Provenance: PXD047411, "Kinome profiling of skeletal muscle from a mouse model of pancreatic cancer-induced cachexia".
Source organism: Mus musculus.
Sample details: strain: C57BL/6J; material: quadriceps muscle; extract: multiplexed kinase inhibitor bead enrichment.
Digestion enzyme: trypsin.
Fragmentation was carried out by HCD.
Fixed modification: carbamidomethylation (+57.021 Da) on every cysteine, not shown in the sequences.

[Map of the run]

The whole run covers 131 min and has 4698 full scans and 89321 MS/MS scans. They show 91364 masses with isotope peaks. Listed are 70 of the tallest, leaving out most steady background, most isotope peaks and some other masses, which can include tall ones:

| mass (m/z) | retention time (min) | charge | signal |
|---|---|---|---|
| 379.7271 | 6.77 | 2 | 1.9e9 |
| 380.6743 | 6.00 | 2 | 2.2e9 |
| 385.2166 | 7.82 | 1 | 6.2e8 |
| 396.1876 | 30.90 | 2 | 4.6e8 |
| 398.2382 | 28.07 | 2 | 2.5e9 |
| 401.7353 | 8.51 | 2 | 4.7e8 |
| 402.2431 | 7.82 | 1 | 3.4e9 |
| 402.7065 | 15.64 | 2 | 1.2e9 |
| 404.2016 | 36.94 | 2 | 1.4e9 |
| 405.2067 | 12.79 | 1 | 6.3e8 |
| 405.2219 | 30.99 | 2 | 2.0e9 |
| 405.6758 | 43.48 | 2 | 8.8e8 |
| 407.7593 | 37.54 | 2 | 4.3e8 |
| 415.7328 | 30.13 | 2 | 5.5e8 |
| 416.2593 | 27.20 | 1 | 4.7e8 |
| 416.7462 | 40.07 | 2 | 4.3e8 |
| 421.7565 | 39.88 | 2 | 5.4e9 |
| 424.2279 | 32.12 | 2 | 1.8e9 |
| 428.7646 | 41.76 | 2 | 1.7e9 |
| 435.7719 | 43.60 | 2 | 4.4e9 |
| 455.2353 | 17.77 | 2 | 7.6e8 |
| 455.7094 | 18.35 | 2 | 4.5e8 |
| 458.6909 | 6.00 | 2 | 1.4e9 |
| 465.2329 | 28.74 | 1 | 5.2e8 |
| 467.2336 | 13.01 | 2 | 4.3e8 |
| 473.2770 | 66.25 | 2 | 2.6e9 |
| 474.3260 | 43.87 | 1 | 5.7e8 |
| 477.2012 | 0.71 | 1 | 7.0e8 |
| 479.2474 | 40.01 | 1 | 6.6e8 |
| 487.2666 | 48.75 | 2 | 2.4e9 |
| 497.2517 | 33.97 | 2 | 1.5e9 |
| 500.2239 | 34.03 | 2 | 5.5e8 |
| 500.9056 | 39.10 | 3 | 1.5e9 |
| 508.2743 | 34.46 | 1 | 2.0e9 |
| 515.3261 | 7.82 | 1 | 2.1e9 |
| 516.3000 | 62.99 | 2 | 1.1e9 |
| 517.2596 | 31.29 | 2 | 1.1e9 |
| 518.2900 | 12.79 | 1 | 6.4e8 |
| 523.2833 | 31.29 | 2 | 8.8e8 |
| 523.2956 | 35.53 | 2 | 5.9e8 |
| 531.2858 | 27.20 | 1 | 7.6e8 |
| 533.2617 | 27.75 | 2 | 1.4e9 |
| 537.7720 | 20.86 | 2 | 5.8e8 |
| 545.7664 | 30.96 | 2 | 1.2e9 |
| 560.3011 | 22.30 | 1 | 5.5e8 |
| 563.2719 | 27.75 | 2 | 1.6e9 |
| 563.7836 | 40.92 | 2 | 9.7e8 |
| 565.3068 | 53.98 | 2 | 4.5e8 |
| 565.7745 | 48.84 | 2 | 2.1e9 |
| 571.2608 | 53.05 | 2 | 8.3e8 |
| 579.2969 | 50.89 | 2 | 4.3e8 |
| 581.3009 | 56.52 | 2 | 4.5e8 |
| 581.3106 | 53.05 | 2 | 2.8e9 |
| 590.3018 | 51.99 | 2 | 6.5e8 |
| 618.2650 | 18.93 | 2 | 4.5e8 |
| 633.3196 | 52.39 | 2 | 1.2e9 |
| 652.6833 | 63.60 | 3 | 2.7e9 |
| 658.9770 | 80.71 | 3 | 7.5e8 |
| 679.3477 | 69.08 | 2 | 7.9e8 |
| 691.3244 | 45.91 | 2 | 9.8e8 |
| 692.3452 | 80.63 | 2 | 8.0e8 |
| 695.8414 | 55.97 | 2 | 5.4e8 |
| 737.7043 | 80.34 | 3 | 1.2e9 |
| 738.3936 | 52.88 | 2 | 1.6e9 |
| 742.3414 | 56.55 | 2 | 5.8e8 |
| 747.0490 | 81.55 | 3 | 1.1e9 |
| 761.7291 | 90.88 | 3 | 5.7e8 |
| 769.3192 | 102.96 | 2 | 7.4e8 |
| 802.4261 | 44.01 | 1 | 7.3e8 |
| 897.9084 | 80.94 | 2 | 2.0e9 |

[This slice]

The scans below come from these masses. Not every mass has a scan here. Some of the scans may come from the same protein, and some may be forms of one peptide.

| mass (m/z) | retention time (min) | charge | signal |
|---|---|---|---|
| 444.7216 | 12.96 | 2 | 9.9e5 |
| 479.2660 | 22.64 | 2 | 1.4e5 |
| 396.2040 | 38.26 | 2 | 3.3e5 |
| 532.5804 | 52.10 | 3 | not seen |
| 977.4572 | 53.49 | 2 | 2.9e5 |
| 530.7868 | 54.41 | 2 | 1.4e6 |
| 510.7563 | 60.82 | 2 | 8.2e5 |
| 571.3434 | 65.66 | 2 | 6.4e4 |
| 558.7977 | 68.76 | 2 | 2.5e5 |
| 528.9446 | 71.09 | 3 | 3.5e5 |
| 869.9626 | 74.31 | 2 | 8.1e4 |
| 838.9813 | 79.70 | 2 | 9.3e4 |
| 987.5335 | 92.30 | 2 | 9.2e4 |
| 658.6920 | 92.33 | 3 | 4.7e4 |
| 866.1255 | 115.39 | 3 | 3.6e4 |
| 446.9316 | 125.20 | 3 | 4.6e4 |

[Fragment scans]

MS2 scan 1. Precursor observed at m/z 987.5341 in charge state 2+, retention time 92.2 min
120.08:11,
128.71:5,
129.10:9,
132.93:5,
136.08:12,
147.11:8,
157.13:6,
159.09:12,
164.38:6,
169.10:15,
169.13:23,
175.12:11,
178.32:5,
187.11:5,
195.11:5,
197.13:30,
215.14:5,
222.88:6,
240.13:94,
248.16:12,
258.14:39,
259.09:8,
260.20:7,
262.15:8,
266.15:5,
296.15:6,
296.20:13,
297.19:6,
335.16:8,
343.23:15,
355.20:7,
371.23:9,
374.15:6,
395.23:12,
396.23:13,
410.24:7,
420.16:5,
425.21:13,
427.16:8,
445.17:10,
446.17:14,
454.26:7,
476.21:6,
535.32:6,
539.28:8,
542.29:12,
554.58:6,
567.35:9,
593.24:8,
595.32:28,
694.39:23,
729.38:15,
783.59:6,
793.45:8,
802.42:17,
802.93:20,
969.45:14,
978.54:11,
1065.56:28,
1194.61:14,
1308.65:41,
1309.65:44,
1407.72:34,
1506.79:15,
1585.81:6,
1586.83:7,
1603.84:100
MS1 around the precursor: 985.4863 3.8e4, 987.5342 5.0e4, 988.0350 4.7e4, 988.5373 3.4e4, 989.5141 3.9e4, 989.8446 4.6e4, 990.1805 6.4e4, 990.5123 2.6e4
Matched peaks: 175.12: y1+ +R, 262.15: y2+ +S, 425.21: y3+ +Y, 595.32: y5+ +GL, 694.39: y6+ +V, 793.45: y7+ +V, 978.54: y9+ +GQ, 1065.56: y10+ +S, 1194.61: y11+ +E, 1308.65: y12+ +N, 1407.72: y13+ +V, 1506.79: y14+ +V, 1603.84: y15+ +P, 802.42: y15++, 187.11: b2+ +VS, 258.14: b3+ +A, 371.23: b4+ +L, 567.35: b6+ +PV, 1585.81: y15-H2O+, 1586.83: y15-NH3+, 169.10: b2-H2O+, 240.13: b3-H2O+, 343.23: a4+, 169.13: internal-PV-CO, 197.13: internal-PV, 296.20: internal-PVV, 410.24: internal-PVVN, 539.28: internal-PVVNE, 136.08: Y immonium, 802.93: y15++ isotope, 1309.65: y12+ isotope
Ranking:
  VSALPVVNESGQVVGLYSR - secure
Source protein: 5'-AMP-activated protein kinase subunit gamma-3 (Prkag3, Q8BGM7)

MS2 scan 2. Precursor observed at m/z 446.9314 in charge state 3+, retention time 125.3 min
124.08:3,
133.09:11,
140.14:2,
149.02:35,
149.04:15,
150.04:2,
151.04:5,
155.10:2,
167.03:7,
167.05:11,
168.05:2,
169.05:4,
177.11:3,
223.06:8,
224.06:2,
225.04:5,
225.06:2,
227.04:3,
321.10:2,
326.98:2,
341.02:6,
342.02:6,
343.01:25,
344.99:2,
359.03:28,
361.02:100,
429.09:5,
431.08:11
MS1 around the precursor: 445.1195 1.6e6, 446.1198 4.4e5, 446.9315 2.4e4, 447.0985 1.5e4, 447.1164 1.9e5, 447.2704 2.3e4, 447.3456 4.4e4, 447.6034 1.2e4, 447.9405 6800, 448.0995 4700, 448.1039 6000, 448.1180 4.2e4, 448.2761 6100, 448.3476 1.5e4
Matched peaks: none made
Ranking: none found

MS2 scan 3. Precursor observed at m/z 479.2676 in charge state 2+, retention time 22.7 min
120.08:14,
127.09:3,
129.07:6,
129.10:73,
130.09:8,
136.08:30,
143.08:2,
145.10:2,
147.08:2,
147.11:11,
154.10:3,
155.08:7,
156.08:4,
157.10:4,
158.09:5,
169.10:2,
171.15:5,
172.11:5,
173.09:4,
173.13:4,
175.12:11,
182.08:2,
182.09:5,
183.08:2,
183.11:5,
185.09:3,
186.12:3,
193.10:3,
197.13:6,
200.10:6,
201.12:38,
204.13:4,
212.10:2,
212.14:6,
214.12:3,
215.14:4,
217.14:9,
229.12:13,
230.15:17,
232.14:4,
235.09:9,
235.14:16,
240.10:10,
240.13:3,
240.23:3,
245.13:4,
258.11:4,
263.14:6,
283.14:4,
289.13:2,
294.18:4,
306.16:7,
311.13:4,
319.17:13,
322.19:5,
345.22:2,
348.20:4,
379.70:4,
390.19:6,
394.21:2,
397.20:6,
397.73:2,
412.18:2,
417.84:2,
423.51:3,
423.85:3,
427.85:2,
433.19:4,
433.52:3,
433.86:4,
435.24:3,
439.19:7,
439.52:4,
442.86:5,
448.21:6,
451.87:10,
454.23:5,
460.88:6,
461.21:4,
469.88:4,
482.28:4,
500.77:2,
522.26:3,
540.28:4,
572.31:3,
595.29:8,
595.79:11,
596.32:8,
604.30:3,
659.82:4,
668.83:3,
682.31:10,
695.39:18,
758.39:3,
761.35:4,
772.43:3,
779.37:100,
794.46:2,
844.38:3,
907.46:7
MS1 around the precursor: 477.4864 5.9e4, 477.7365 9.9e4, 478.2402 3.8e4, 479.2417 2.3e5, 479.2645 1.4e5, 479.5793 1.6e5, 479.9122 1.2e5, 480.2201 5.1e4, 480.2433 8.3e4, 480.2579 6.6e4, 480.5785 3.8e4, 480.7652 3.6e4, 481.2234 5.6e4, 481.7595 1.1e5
Matched peaks: 175.12: y1+ +R, 232.14: y2+ +G, 345.22: y3+ +L, 482.28: y4+ +H, 596.32: y5+ +N, 695.39: y6+ +V, 348.20: y6++, 794.46: y7+ +V, 397.73: y7++, 263.14: b2+ +YV, 158.09: y1-NH3+, 245.13: b2-H2O+, 595.29: b5-H2O+, 235.14: a2+, 136.08: Y immonium
Ranking:
  YVVNHLGR - secure
Source protein: NADH dehydrogenase [ubiquinone] 1 alpha subcomplex subunit 9, mitochondrial (Ndufa9, Q9DC69)
Likely interfering peptide: VEQATKPSFESGR, charge 3, m/z 479.24; its peaks: 229.12: b2+, 319.17: y3+, 448.21: y4+, 682.31: y6+, 779.37: y7+, 907.46: y8+

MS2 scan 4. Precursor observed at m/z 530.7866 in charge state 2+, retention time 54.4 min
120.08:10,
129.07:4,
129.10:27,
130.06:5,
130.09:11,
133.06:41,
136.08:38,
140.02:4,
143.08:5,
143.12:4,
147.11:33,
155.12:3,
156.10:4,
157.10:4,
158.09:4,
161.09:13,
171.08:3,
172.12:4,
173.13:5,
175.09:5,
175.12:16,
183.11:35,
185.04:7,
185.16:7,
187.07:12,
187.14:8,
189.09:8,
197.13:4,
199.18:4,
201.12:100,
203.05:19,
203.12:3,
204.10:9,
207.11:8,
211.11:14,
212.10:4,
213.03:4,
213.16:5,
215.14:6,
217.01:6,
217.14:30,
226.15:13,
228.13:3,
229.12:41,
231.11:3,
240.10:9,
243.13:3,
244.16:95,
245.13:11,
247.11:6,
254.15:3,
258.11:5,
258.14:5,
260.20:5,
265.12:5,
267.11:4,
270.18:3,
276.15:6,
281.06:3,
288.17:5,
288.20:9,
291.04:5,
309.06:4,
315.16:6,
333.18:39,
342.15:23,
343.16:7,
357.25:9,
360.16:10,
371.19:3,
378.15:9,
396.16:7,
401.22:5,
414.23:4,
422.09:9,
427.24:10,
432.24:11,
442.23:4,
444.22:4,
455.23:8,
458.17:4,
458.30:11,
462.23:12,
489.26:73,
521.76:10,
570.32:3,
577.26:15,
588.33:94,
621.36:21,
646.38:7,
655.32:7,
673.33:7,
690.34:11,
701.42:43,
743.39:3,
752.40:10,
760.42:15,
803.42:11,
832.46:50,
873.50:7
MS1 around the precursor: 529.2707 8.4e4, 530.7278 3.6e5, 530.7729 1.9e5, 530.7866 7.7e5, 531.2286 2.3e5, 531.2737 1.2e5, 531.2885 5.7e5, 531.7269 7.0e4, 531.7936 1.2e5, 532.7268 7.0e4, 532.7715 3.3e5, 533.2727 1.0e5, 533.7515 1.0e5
Matched peaks: 147.11: y1+ +K, 276.15: y2+ +E, 333.18: y3+ +G, 432.24: y4+ +V, 489.26: y5+ +G, 588.33: y6+ +V, 701.42: y7+ +I, 832.46: y8+ +M, 229.12: b2+ +EV, 360.16: b3+ +M, 129.10: y1-H2O+, 130.09: y1-NH3+, 258.14: y2-H2O+, 315.16: y3-H2O+, 414.23: y4-H2O+, 570.32: y6-H2O+, 211.11: b2-H2O+, 342.15: b3-H2O+, 455.23: b4-H2O+, 201.12: a2+, 157.10: internal-VG, 185.16: internal-IV-CO, 187.07: internal-GE, 203.12: internal-VM-CO, 213.16: internal-IV, 217.14: internal-MI-CO, 231.11: internal-VM, 245.13: internal-MI, 270.18: internal-IVG, 343.16: internal-GVGE, 401.22: internal-MIVG
Ranking:
  EVMIVGVGEK - secure
Source protein: ATP synthase F(1) complex subunit gamma, mitochondrial (Atp5f1c, Q91VR2)

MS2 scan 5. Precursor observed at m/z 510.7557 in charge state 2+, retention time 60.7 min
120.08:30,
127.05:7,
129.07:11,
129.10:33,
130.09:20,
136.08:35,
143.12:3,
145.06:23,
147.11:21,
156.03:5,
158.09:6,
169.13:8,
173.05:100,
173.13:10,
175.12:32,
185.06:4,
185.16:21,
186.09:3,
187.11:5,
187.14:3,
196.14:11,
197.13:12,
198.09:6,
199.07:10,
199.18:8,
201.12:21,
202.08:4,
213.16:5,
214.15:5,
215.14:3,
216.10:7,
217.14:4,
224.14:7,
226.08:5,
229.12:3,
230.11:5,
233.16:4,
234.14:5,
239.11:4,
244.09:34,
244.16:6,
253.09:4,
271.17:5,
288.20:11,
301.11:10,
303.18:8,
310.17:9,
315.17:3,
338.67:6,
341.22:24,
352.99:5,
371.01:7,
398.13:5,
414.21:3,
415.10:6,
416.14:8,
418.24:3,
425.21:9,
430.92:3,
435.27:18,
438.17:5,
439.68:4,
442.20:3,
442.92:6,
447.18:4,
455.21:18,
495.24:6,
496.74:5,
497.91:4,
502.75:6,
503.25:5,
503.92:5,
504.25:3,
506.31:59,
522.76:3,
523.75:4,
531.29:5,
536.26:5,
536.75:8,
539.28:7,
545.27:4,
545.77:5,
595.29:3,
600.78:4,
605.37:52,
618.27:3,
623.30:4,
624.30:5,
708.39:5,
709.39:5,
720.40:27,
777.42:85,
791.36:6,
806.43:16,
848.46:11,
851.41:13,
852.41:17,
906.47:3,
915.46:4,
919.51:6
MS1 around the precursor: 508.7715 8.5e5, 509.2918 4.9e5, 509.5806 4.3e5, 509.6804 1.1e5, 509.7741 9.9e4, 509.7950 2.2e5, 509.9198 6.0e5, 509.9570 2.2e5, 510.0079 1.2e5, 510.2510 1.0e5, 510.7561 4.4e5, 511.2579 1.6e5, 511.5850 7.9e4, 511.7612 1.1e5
Matched peaks: 175.12: y1+ +R, 288.20: y2+ +L, 435.27: y3+ +F, 605.37: y5+ +AV, 720.40: y6+ +D, 848.46: y7+ +Q, 173.05: b2+ +DG, 301.11: b3+ +Q, 416.14: b4+ +D, 158.09: y1-NH3+, 271.17: y2-NH3+, 418.24: y3-NH3+, 398.13: b4-H2O+, 145.06: a2+, 120.08: F immonium
Ranking:
  DGQDAVFLR - probable
Source protein: Alpha-1-syntrophin (Snta1, Q61234)

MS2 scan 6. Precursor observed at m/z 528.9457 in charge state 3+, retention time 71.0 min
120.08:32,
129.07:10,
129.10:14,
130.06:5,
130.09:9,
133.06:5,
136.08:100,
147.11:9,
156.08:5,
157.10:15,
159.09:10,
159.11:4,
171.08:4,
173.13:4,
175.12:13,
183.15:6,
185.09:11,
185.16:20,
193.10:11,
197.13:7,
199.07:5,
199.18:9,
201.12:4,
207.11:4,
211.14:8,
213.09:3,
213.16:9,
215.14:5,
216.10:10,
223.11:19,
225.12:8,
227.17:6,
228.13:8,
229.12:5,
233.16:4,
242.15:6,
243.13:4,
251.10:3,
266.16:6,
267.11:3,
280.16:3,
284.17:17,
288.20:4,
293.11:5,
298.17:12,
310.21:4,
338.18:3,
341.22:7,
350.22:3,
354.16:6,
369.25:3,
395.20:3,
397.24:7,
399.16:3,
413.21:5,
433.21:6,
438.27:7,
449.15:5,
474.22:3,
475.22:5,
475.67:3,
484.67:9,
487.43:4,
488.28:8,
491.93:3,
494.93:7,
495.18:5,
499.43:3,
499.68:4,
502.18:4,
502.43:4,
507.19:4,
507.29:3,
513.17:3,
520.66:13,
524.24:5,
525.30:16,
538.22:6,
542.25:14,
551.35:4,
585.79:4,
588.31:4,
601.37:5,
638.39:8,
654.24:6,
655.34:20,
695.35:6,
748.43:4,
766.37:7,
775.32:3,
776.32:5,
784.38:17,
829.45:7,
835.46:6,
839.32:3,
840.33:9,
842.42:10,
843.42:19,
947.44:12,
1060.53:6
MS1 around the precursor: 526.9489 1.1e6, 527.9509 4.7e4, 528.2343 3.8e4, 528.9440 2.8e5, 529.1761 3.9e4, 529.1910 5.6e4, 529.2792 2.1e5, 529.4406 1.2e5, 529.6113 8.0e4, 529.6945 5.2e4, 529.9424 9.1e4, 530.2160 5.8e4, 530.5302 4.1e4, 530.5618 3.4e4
Matched peaks: 147.11: y1+ +K, 284.17: y2+ +H, 413.21: y3+ +E, 207.11: y3++, 542.25: y4+ +E, 655.34: y5+ +I, 784.38: y6+ +E, 947.44: y7+ +Y, 474.22: y7++, 1060.53: y8+ +I, 185.09: b2+ +SP, 298.17: b3+ +L, 397.24: b4+ +V, 525.30: b5+ +Q, 638.39: b6+ +I, 129.10: y1-H2O+, 130.09: y1-NH3+, 266.16: y2-H2O+, 395.20: y3-H2O+, 524.24: y4-H2O+, 766.37: y6-H2O+, 585.79: y9-H2O++, 280.16: b3-H2O+, 507.29: b5-H2O+, 157.10: a2+, 369.25: a4+, 310.21: internal-PLV, 341.22: internal-LVQ, 438.27: internal-PLVQ, 551.35: internal-PLVQI, 136.08: Y immonium
Ranking:
  SPLVQIYEIEEHK - secure
Source protein: 5'-AMP-activated protein kinase subunit gamma-3 (Prkag3, Q8BGM7)

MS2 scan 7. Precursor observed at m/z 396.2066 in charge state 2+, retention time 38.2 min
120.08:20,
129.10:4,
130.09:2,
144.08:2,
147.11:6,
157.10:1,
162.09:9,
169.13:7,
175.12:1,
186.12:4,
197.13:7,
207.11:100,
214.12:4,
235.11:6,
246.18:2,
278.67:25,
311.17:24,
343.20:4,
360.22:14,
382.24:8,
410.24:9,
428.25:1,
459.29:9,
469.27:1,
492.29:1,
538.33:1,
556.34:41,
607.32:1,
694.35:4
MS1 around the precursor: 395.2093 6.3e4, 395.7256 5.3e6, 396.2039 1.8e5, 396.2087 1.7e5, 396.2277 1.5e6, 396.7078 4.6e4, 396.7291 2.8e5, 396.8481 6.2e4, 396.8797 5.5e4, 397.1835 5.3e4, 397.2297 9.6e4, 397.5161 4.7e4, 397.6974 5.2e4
Matched peaks: 175.12: y1+ +R, 492.29: y4+ +IFG, 607.32: y5+ +D, 694.35: y6+ +S, 157.10: a2+, 120.08: F immonium
Ranking:
  PSDIFGR - favoured
Source protein: NADH dehydrogenase [ubiquinone] 1 alpha subcomplex subunit 9, mitochondrial (Ndufa9, Q9DC69), if the peptide is right

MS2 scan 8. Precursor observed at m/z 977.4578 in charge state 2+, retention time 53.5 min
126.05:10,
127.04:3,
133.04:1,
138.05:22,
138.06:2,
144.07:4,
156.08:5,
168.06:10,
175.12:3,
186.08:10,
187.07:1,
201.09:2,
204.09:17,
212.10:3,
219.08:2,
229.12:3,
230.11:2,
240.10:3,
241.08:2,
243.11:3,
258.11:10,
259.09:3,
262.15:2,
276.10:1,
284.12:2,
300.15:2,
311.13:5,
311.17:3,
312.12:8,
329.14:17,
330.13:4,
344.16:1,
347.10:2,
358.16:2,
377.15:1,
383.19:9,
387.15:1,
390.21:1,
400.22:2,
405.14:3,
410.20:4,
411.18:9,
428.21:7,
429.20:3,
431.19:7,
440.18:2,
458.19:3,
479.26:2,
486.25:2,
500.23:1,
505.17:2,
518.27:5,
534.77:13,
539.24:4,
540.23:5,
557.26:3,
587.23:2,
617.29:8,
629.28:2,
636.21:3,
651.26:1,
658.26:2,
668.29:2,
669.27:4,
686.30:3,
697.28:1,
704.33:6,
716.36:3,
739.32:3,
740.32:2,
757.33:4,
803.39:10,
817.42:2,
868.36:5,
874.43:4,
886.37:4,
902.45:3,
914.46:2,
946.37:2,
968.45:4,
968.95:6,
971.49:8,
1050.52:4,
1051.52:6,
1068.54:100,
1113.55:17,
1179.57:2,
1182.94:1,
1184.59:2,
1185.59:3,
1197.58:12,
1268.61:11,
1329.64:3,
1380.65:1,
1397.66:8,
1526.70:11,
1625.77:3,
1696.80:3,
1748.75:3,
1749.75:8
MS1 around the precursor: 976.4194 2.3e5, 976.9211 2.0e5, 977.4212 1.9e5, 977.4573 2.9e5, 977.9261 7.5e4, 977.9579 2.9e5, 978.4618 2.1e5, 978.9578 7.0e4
Matched peaks: 175.12: y1+ +R, 262.15: y2+ +S, 390.21: y3+ +Q, 518.27: y5+ +GA, 704.33: y7+ +GE, 817.42: y8+ +L, 874.43: y9+ +G, 971.49: y10+ +P, 486.25: y10++, 1068.54: y11+ +P, 534.77: y11++, 1197.58: y12+ +E, 1268.61: y13+ +A, 1397.66: y14+ +E, 1526.70: y15+ +E, 1625.77: y16+ +V, 1696.80: y17+ +A, 258.11: b2+ +QE, 329.14: b3+ +A, 428.21: b4+ +V, 557.26: b5+ +E, 686.30: b6+ +E, 757.33: b7+ +A, 886.37: b8+ +E, 1050.52: y11-H2O+, 1051.52: y11-NH3+, 1179.57: y12-H2O+, 1380.65: y14-NH3+, 240.10: b2-H2O+, 241.08: b2-NH3+, 311.13: b3-H2O+, 312.12: b3-NH3+, 410.20: b4-H2O+, 411.18: b4-NH3+, 539.24: b5-H2O+, 540.23: b5-NH3+, 668.29: b6-H2O+, 669.27: b6-NH3+, 739.32: b7-H2O+, 740.32: b7-NH3+, 868.36: b8-H2O+, 230.11: a2+, 400.22: a4+, 968.45: prec-H2O++, 968.95: prec-NH3++, 187.07: internal-GE, 201.09: internal-EA, 229.12: internal-VE, 259.09: internal-EE, 300.15: internal-EAV, 330.13: internal-EEA, 344.16: internal-GAQS, 358.16: internal-VEE, 429.20: internal-EAVE
Ranking:
  QEAVEEAEPPGLGEGAQSR - secure
Source protein: 5'-AMP-activated protein kinase subunit gamma-3 (Prkag3, Q8BGM7)

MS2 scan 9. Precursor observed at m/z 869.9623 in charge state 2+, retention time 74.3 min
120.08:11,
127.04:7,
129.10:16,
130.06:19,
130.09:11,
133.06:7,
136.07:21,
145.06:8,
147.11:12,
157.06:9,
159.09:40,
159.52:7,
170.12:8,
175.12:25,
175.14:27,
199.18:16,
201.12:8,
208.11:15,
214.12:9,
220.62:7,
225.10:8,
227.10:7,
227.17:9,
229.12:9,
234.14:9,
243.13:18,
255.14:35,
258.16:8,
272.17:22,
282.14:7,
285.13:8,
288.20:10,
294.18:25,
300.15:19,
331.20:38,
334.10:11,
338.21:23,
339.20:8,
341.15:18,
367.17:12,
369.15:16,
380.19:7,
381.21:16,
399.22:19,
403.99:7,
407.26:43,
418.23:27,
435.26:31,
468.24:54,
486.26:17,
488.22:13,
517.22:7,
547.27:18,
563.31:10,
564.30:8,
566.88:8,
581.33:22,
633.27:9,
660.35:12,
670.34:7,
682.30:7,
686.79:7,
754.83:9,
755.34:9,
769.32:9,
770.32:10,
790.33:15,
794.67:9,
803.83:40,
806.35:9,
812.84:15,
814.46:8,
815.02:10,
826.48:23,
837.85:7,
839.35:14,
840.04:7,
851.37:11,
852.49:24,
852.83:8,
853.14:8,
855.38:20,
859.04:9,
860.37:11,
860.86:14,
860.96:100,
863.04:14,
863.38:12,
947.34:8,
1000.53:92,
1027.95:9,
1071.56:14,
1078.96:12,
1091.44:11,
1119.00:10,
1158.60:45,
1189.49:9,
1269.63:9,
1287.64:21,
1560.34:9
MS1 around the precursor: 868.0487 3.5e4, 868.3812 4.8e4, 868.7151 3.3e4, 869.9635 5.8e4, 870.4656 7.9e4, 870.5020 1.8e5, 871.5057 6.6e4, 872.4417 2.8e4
Matched peaks: 147.11: y1+ +K, 234.14: y2+ +S, 331.20: y3+ +P, 418.23: y4+ +S, 547.27: y5+ +E, 660.35: y6+ +L, 1000.53: y10+, 1071.56: y11+ +A, 1158.60: y12+ +S, 1287.64: y13+ +E, 339.20: b3+ +QPL, 581.33: b5+ +LE, 129.10: y1-H2O+, 130.09: y1-NH3+, 1269.63: y13-H2O+, 208.11: b2-H2O+, 435.26: b4-NH3+, 563.31: b5-H2O+, 564.30: b5-NH3+, 860.96: prec-H2O++
Ranking:
  QPLLESAPGSVLESPSK - secure
Source protein: Nascent polypeptide-associated complex subunit alpha, muscle-specific form (Naca, P70670)

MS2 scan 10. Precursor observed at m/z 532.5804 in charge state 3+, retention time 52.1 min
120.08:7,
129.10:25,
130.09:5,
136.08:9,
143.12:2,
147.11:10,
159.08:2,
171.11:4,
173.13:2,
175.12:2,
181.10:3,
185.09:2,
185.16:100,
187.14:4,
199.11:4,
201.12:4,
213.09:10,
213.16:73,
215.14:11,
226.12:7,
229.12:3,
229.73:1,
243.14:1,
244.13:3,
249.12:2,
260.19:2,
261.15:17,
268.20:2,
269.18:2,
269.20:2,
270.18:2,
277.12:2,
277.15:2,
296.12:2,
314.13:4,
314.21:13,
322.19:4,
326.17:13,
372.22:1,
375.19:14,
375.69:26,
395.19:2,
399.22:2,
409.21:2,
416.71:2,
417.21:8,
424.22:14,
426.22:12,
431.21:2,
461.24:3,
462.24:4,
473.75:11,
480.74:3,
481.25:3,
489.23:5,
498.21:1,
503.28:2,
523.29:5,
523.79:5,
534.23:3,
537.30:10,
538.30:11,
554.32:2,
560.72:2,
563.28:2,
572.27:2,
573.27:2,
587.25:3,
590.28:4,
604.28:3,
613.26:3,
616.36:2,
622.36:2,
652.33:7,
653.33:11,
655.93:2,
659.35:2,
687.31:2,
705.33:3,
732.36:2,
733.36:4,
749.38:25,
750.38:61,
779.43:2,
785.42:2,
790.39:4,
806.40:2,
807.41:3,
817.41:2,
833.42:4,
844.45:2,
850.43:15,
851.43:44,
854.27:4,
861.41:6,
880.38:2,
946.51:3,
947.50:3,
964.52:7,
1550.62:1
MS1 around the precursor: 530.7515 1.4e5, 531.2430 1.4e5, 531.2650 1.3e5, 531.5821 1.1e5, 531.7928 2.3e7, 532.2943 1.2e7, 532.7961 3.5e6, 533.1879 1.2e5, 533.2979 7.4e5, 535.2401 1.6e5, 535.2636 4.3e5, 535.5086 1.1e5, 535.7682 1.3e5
Matched peaks: none made
Ranking: not identified
A peptide near this m/z would explain some peaks: VLTPDLYNK, charge 2, m/z 531.79; its peaks: 147.11: y1+, 213.16: b2+, 261.15: y2+, 314.21: b3+, 424.22: y3+, 537.30: y4+, 652.33: y5+, 749.38: y6+, 850.43: y7+

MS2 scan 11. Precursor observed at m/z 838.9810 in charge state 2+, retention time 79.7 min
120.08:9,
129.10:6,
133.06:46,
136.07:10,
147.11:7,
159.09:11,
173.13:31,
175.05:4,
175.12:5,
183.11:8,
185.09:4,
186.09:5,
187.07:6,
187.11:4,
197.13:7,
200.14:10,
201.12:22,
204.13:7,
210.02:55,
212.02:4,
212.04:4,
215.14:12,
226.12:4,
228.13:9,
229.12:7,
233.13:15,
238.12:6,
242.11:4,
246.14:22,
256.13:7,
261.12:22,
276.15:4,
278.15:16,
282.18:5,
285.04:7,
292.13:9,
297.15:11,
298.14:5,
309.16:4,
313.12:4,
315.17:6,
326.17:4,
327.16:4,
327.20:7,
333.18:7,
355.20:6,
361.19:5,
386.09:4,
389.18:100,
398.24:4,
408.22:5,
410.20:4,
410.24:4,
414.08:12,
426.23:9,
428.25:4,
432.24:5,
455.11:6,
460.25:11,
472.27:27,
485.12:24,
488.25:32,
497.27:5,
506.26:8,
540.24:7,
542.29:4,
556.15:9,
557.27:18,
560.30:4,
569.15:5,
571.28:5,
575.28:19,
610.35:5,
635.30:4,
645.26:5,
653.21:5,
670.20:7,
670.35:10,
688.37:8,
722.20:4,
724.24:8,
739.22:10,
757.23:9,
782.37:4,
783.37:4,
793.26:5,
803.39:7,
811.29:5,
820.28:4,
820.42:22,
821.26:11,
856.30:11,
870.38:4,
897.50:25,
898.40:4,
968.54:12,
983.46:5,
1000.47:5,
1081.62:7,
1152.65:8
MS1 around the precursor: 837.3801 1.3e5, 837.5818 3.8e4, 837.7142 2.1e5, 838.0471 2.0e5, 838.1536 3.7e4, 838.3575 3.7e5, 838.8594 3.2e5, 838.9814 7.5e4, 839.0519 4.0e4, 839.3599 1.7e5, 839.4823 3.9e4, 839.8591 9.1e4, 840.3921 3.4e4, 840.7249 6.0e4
Matched peaks: 147.11: y1+ +K, 276.15: y2+ +E, 472.27: y4+ +PV, 897.50: y8+, 968.54: y9+ +A, 1081.62: y10+ +L, 1152.65: y11+ +A, 355.20: b4+, 426.23: b5+ +A, 129.10: y1-H2O+, 408.22: b5-H2O+, 327.20: a4+, 398.24: a5+
Ranking:
  GLPSAVALAPQTVPVEK - probable
Source protein: Nascent polypeptide-associated complex subunit alpha, muscle-specific form (Naca, P70670)
Likely interfering peptide: EIETYHNLLEGGQEDFESSGAGK, charge 3, m/z 837.38; its peaks: 204.13: y2+, 506.26: y6+, 635.30: y7+, 782.37: y8+, 1000.47: b8+

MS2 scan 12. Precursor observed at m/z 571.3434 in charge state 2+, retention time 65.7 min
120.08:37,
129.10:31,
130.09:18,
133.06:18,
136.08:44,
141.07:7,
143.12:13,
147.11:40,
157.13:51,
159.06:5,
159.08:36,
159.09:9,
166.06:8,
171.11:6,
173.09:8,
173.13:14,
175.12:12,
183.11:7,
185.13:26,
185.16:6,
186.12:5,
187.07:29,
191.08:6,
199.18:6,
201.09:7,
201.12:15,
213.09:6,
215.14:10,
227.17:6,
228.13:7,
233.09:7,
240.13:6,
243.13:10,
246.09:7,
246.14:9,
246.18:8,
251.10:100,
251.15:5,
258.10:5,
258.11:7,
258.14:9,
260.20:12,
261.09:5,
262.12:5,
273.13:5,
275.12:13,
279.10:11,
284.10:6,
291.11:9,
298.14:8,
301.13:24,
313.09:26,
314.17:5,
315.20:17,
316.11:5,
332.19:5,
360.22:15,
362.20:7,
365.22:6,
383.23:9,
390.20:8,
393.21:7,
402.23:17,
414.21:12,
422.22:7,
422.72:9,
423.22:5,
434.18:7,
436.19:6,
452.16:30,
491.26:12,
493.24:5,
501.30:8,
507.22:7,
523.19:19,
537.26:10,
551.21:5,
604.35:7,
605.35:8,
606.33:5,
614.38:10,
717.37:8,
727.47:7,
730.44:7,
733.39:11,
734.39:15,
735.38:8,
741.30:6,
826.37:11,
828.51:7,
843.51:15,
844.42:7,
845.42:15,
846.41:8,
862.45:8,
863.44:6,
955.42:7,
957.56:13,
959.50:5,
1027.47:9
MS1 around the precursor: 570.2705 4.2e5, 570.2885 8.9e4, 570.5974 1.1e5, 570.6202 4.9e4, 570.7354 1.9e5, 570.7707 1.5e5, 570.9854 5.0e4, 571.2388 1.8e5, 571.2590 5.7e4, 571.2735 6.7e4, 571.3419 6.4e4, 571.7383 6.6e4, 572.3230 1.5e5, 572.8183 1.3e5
Matched peaks: 147.11: y1+ +K, 315.20: y3+ +PA, 402.23: y4+ +S, 501.30: y5+ +V, 614.38: y6+ +L, 727.47: y7+ +L, 828.51: y8+ +T, 957.56: y9+ +E, 185.13: b2+ +AI, 314.17: b3+ +E, 129.10: y1-H2O+, 130.09: y1-NH3+, 201.12: y2-NH3+, 157.13: a2+
Ranking:
  AIETLLVSPAK - secure
Source protein: Nascent polypeptide-associated complex subunit alpha, muscle-specific form (Naca, P70670)
Likely interfering peptide: DYQELMNVK, charge 2, m/z 570.27; its peaks: 246.18: y2+, 279.10: b2+, 360.22: y3+, 491.26: y4+, 604.35: y5+, 733.39: y6+

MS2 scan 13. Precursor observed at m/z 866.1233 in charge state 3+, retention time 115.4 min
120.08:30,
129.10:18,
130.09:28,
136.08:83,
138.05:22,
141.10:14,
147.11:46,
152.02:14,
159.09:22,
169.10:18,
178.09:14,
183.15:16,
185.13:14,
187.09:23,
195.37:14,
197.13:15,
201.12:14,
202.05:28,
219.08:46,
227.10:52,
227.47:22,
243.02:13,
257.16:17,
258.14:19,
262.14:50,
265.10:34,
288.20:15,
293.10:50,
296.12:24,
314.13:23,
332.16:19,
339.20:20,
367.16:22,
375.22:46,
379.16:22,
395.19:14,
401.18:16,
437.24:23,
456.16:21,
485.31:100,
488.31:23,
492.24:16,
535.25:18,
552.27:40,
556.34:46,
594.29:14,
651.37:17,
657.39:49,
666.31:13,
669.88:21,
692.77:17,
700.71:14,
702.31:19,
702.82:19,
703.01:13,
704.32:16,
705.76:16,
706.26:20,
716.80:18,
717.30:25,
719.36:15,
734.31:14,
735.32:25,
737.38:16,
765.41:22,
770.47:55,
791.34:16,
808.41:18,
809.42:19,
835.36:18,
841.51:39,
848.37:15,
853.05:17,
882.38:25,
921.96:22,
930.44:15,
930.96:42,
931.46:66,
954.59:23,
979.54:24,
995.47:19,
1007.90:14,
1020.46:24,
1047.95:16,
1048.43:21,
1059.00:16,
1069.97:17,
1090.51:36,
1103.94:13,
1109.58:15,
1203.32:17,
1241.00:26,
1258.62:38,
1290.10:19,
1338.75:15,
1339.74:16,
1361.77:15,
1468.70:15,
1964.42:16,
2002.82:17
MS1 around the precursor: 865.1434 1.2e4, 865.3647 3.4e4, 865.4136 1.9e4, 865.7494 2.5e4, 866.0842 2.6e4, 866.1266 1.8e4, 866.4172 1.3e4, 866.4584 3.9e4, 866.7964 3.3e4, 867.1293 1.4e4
Matched peaks: 147.11: y1+ +K, 485.31: y4+ +PIQ, 556.34: y5+ +A, 657.39: y6+ +T, 770.47: y7+ +I, 841.51: y8+ +A, 954.59: y9+ +L, 1338.75: y13+, 669.88: y13++, 704.32: b7+, 835.36: b8+ +M, 1090.51: b11+ +LAA, 1258.62: b13+ +PA, 129.10: y1-H2O+, 130.09: y1-NH3+, 257.16: y2-H2O+, 258.14: y2-NH3+, 930.44: b9-H2O+, 296.12: internal-PES-H2O, 314.13: internal-PES, 339.20: internal-PIQ, 395.19: internal-PAPE, 120.08: F immonium
Ranking:
  GPTAFTEMLAAPAPESALAITAPIQK - probable
Source protein: Nascent polypeptide-associated complex subunit alpha, muscle-specific form (Naca, P70670)

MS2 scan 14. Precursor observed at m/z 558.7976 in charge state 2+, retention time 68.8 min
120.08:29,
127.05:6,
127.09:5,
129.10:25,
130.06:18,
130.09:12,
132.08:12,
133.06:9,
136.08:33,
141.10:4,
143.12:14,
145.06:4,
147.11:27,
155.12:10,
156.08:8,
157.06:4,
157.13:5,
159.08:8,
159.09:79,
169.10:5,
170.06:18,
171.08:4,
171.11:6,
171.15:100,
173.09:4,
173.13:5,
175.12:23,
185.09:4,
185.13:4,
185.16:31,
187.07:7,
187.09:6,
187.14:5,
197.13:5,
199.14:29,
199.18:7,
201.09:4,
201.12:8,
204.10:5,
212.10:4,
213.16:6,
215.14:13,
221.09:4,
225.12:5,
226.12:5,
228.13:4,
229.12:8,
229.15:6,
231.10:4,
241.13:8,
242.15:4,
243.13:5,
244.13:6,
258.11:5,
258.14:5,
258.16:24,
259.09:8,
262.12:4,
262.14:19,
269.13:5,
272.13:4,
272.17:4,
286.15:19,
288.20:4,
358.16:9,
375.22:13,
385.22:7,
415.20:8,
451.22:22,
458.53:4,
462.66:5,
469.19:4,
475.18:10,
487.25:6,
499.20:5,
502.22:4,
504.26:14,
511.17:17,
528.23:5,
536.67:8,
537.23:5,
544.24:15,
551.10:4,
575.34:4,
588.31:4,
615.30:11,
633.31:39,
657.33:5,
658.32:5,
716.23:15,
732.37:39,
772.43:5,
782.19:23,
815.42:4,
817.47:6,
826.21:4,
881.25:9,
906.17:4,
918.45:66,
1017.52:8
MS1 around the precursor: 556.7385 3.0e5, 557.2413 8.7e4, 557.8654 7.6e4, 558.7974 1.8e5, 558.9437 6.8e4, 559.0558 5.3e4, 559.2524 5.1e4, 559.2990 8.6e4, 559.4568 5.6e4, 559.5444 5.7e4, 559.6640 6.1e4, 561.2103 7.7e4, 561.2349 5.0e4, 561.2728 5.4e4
Matched peaks: 147.11: y1+ +K, 262.14: y2+ +D, 375.22: y3+ +I, 504.26: y4+ +E, 633.31: y5+ +E, 732.37: y6+ +V, 918.45: y7+ +W, 1017.52: y8+ +V, 199.14: b2+ +VV, 385.22: b3+ +W, 129.10: y1-H2O+, 130.09: y1-NH3+, 244.13: y2-H2O+, 615.30: y5-H2O+, 451.22: y7-NH3++, 171.15: a2+, 201.12: internal-VE-CO, 215.14: internal-EI-CO, 225.12: internal-EI-H2O, 229.12: internal-VE, 231.10: internal-EE-CO, 243.13: internal-EI, 258.16: internal-VW-CO, 259.09: internal-EE, 286.15: internal-VW, 358.16: internal-VEE, 415.20: internal-WVE, 544.24: internal-WVEE, 159.09: W immonium
Ranking:
  VVWVEEIDK - favoured
  VVWVEELDK - outside chance
Mass alone cannot separate the I and L versions.
Source protein: ATP-dependent RNA helicase DDX3X (Ddx3x, Q62167) (or a close relative)

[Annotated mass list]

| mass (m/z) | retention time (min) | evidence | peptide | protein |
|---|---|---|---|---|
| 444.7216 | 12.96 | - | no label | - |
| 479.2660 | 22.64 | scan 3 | YVVNHLGR | Ndufa9 |
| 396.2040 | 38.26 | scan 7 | PSDIFGR (uncertain) | Ndufa9, if the peptide is right |
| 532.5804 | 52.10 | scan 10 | no label | - |
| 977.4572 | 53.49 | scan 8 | QEAVEEAEPPGLGEGAQSR | Prkag3 |
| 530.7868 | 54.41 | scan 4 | EVMIVGVGEK | Atp5f1c |
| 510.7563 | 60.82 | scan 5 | DGQDAVFLR | Snta1 |
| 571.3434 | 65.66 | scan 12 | AIETLLVSPAK | Naca |
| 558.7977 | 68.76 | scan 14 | VVWVEEIDK (I or L uncertain) | Ddx3x (or a close relative) |
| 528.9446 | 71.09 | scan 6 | SPLVQIYEIEEHK | Prkag3 |
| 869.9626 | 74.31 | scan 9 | QPLLESAPGSVLESPSK | Naca |
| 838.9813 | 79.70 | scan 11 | GLPSAVALAPQTVPVEK | Naca |
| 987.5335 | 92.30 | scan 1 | VSALPVVNESGQVVGLYSR | Prkag3 |
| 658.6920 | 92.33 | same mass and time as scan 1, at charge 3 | VSALPVVNESGQVVGLYSR | Prkag3 |
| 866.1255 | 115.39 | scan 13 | GPTAFTEMLAAPAPESALAITAPIQK | Naca |
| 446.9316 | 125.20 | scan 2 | no label | - |

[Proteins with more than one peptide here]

- Scans 1, 6 and 8: 3 peptides of 5'-AMP-activated protein kinase subunit gamma-3 (Prkag3, Q8BGM7). These scans cover residues 62-80, 256-268 and 380-398 of its 489 residues.
- Scans 9, 11, 12 and 13: 4 peptides of Nascent polypeptide-associated complex subunit alpha, muscle-specific form (Naca, P70670). These scans cover residues 1781-1806, 1831-1847, 1852-1862 and 1923-1939 of its 2187 residues.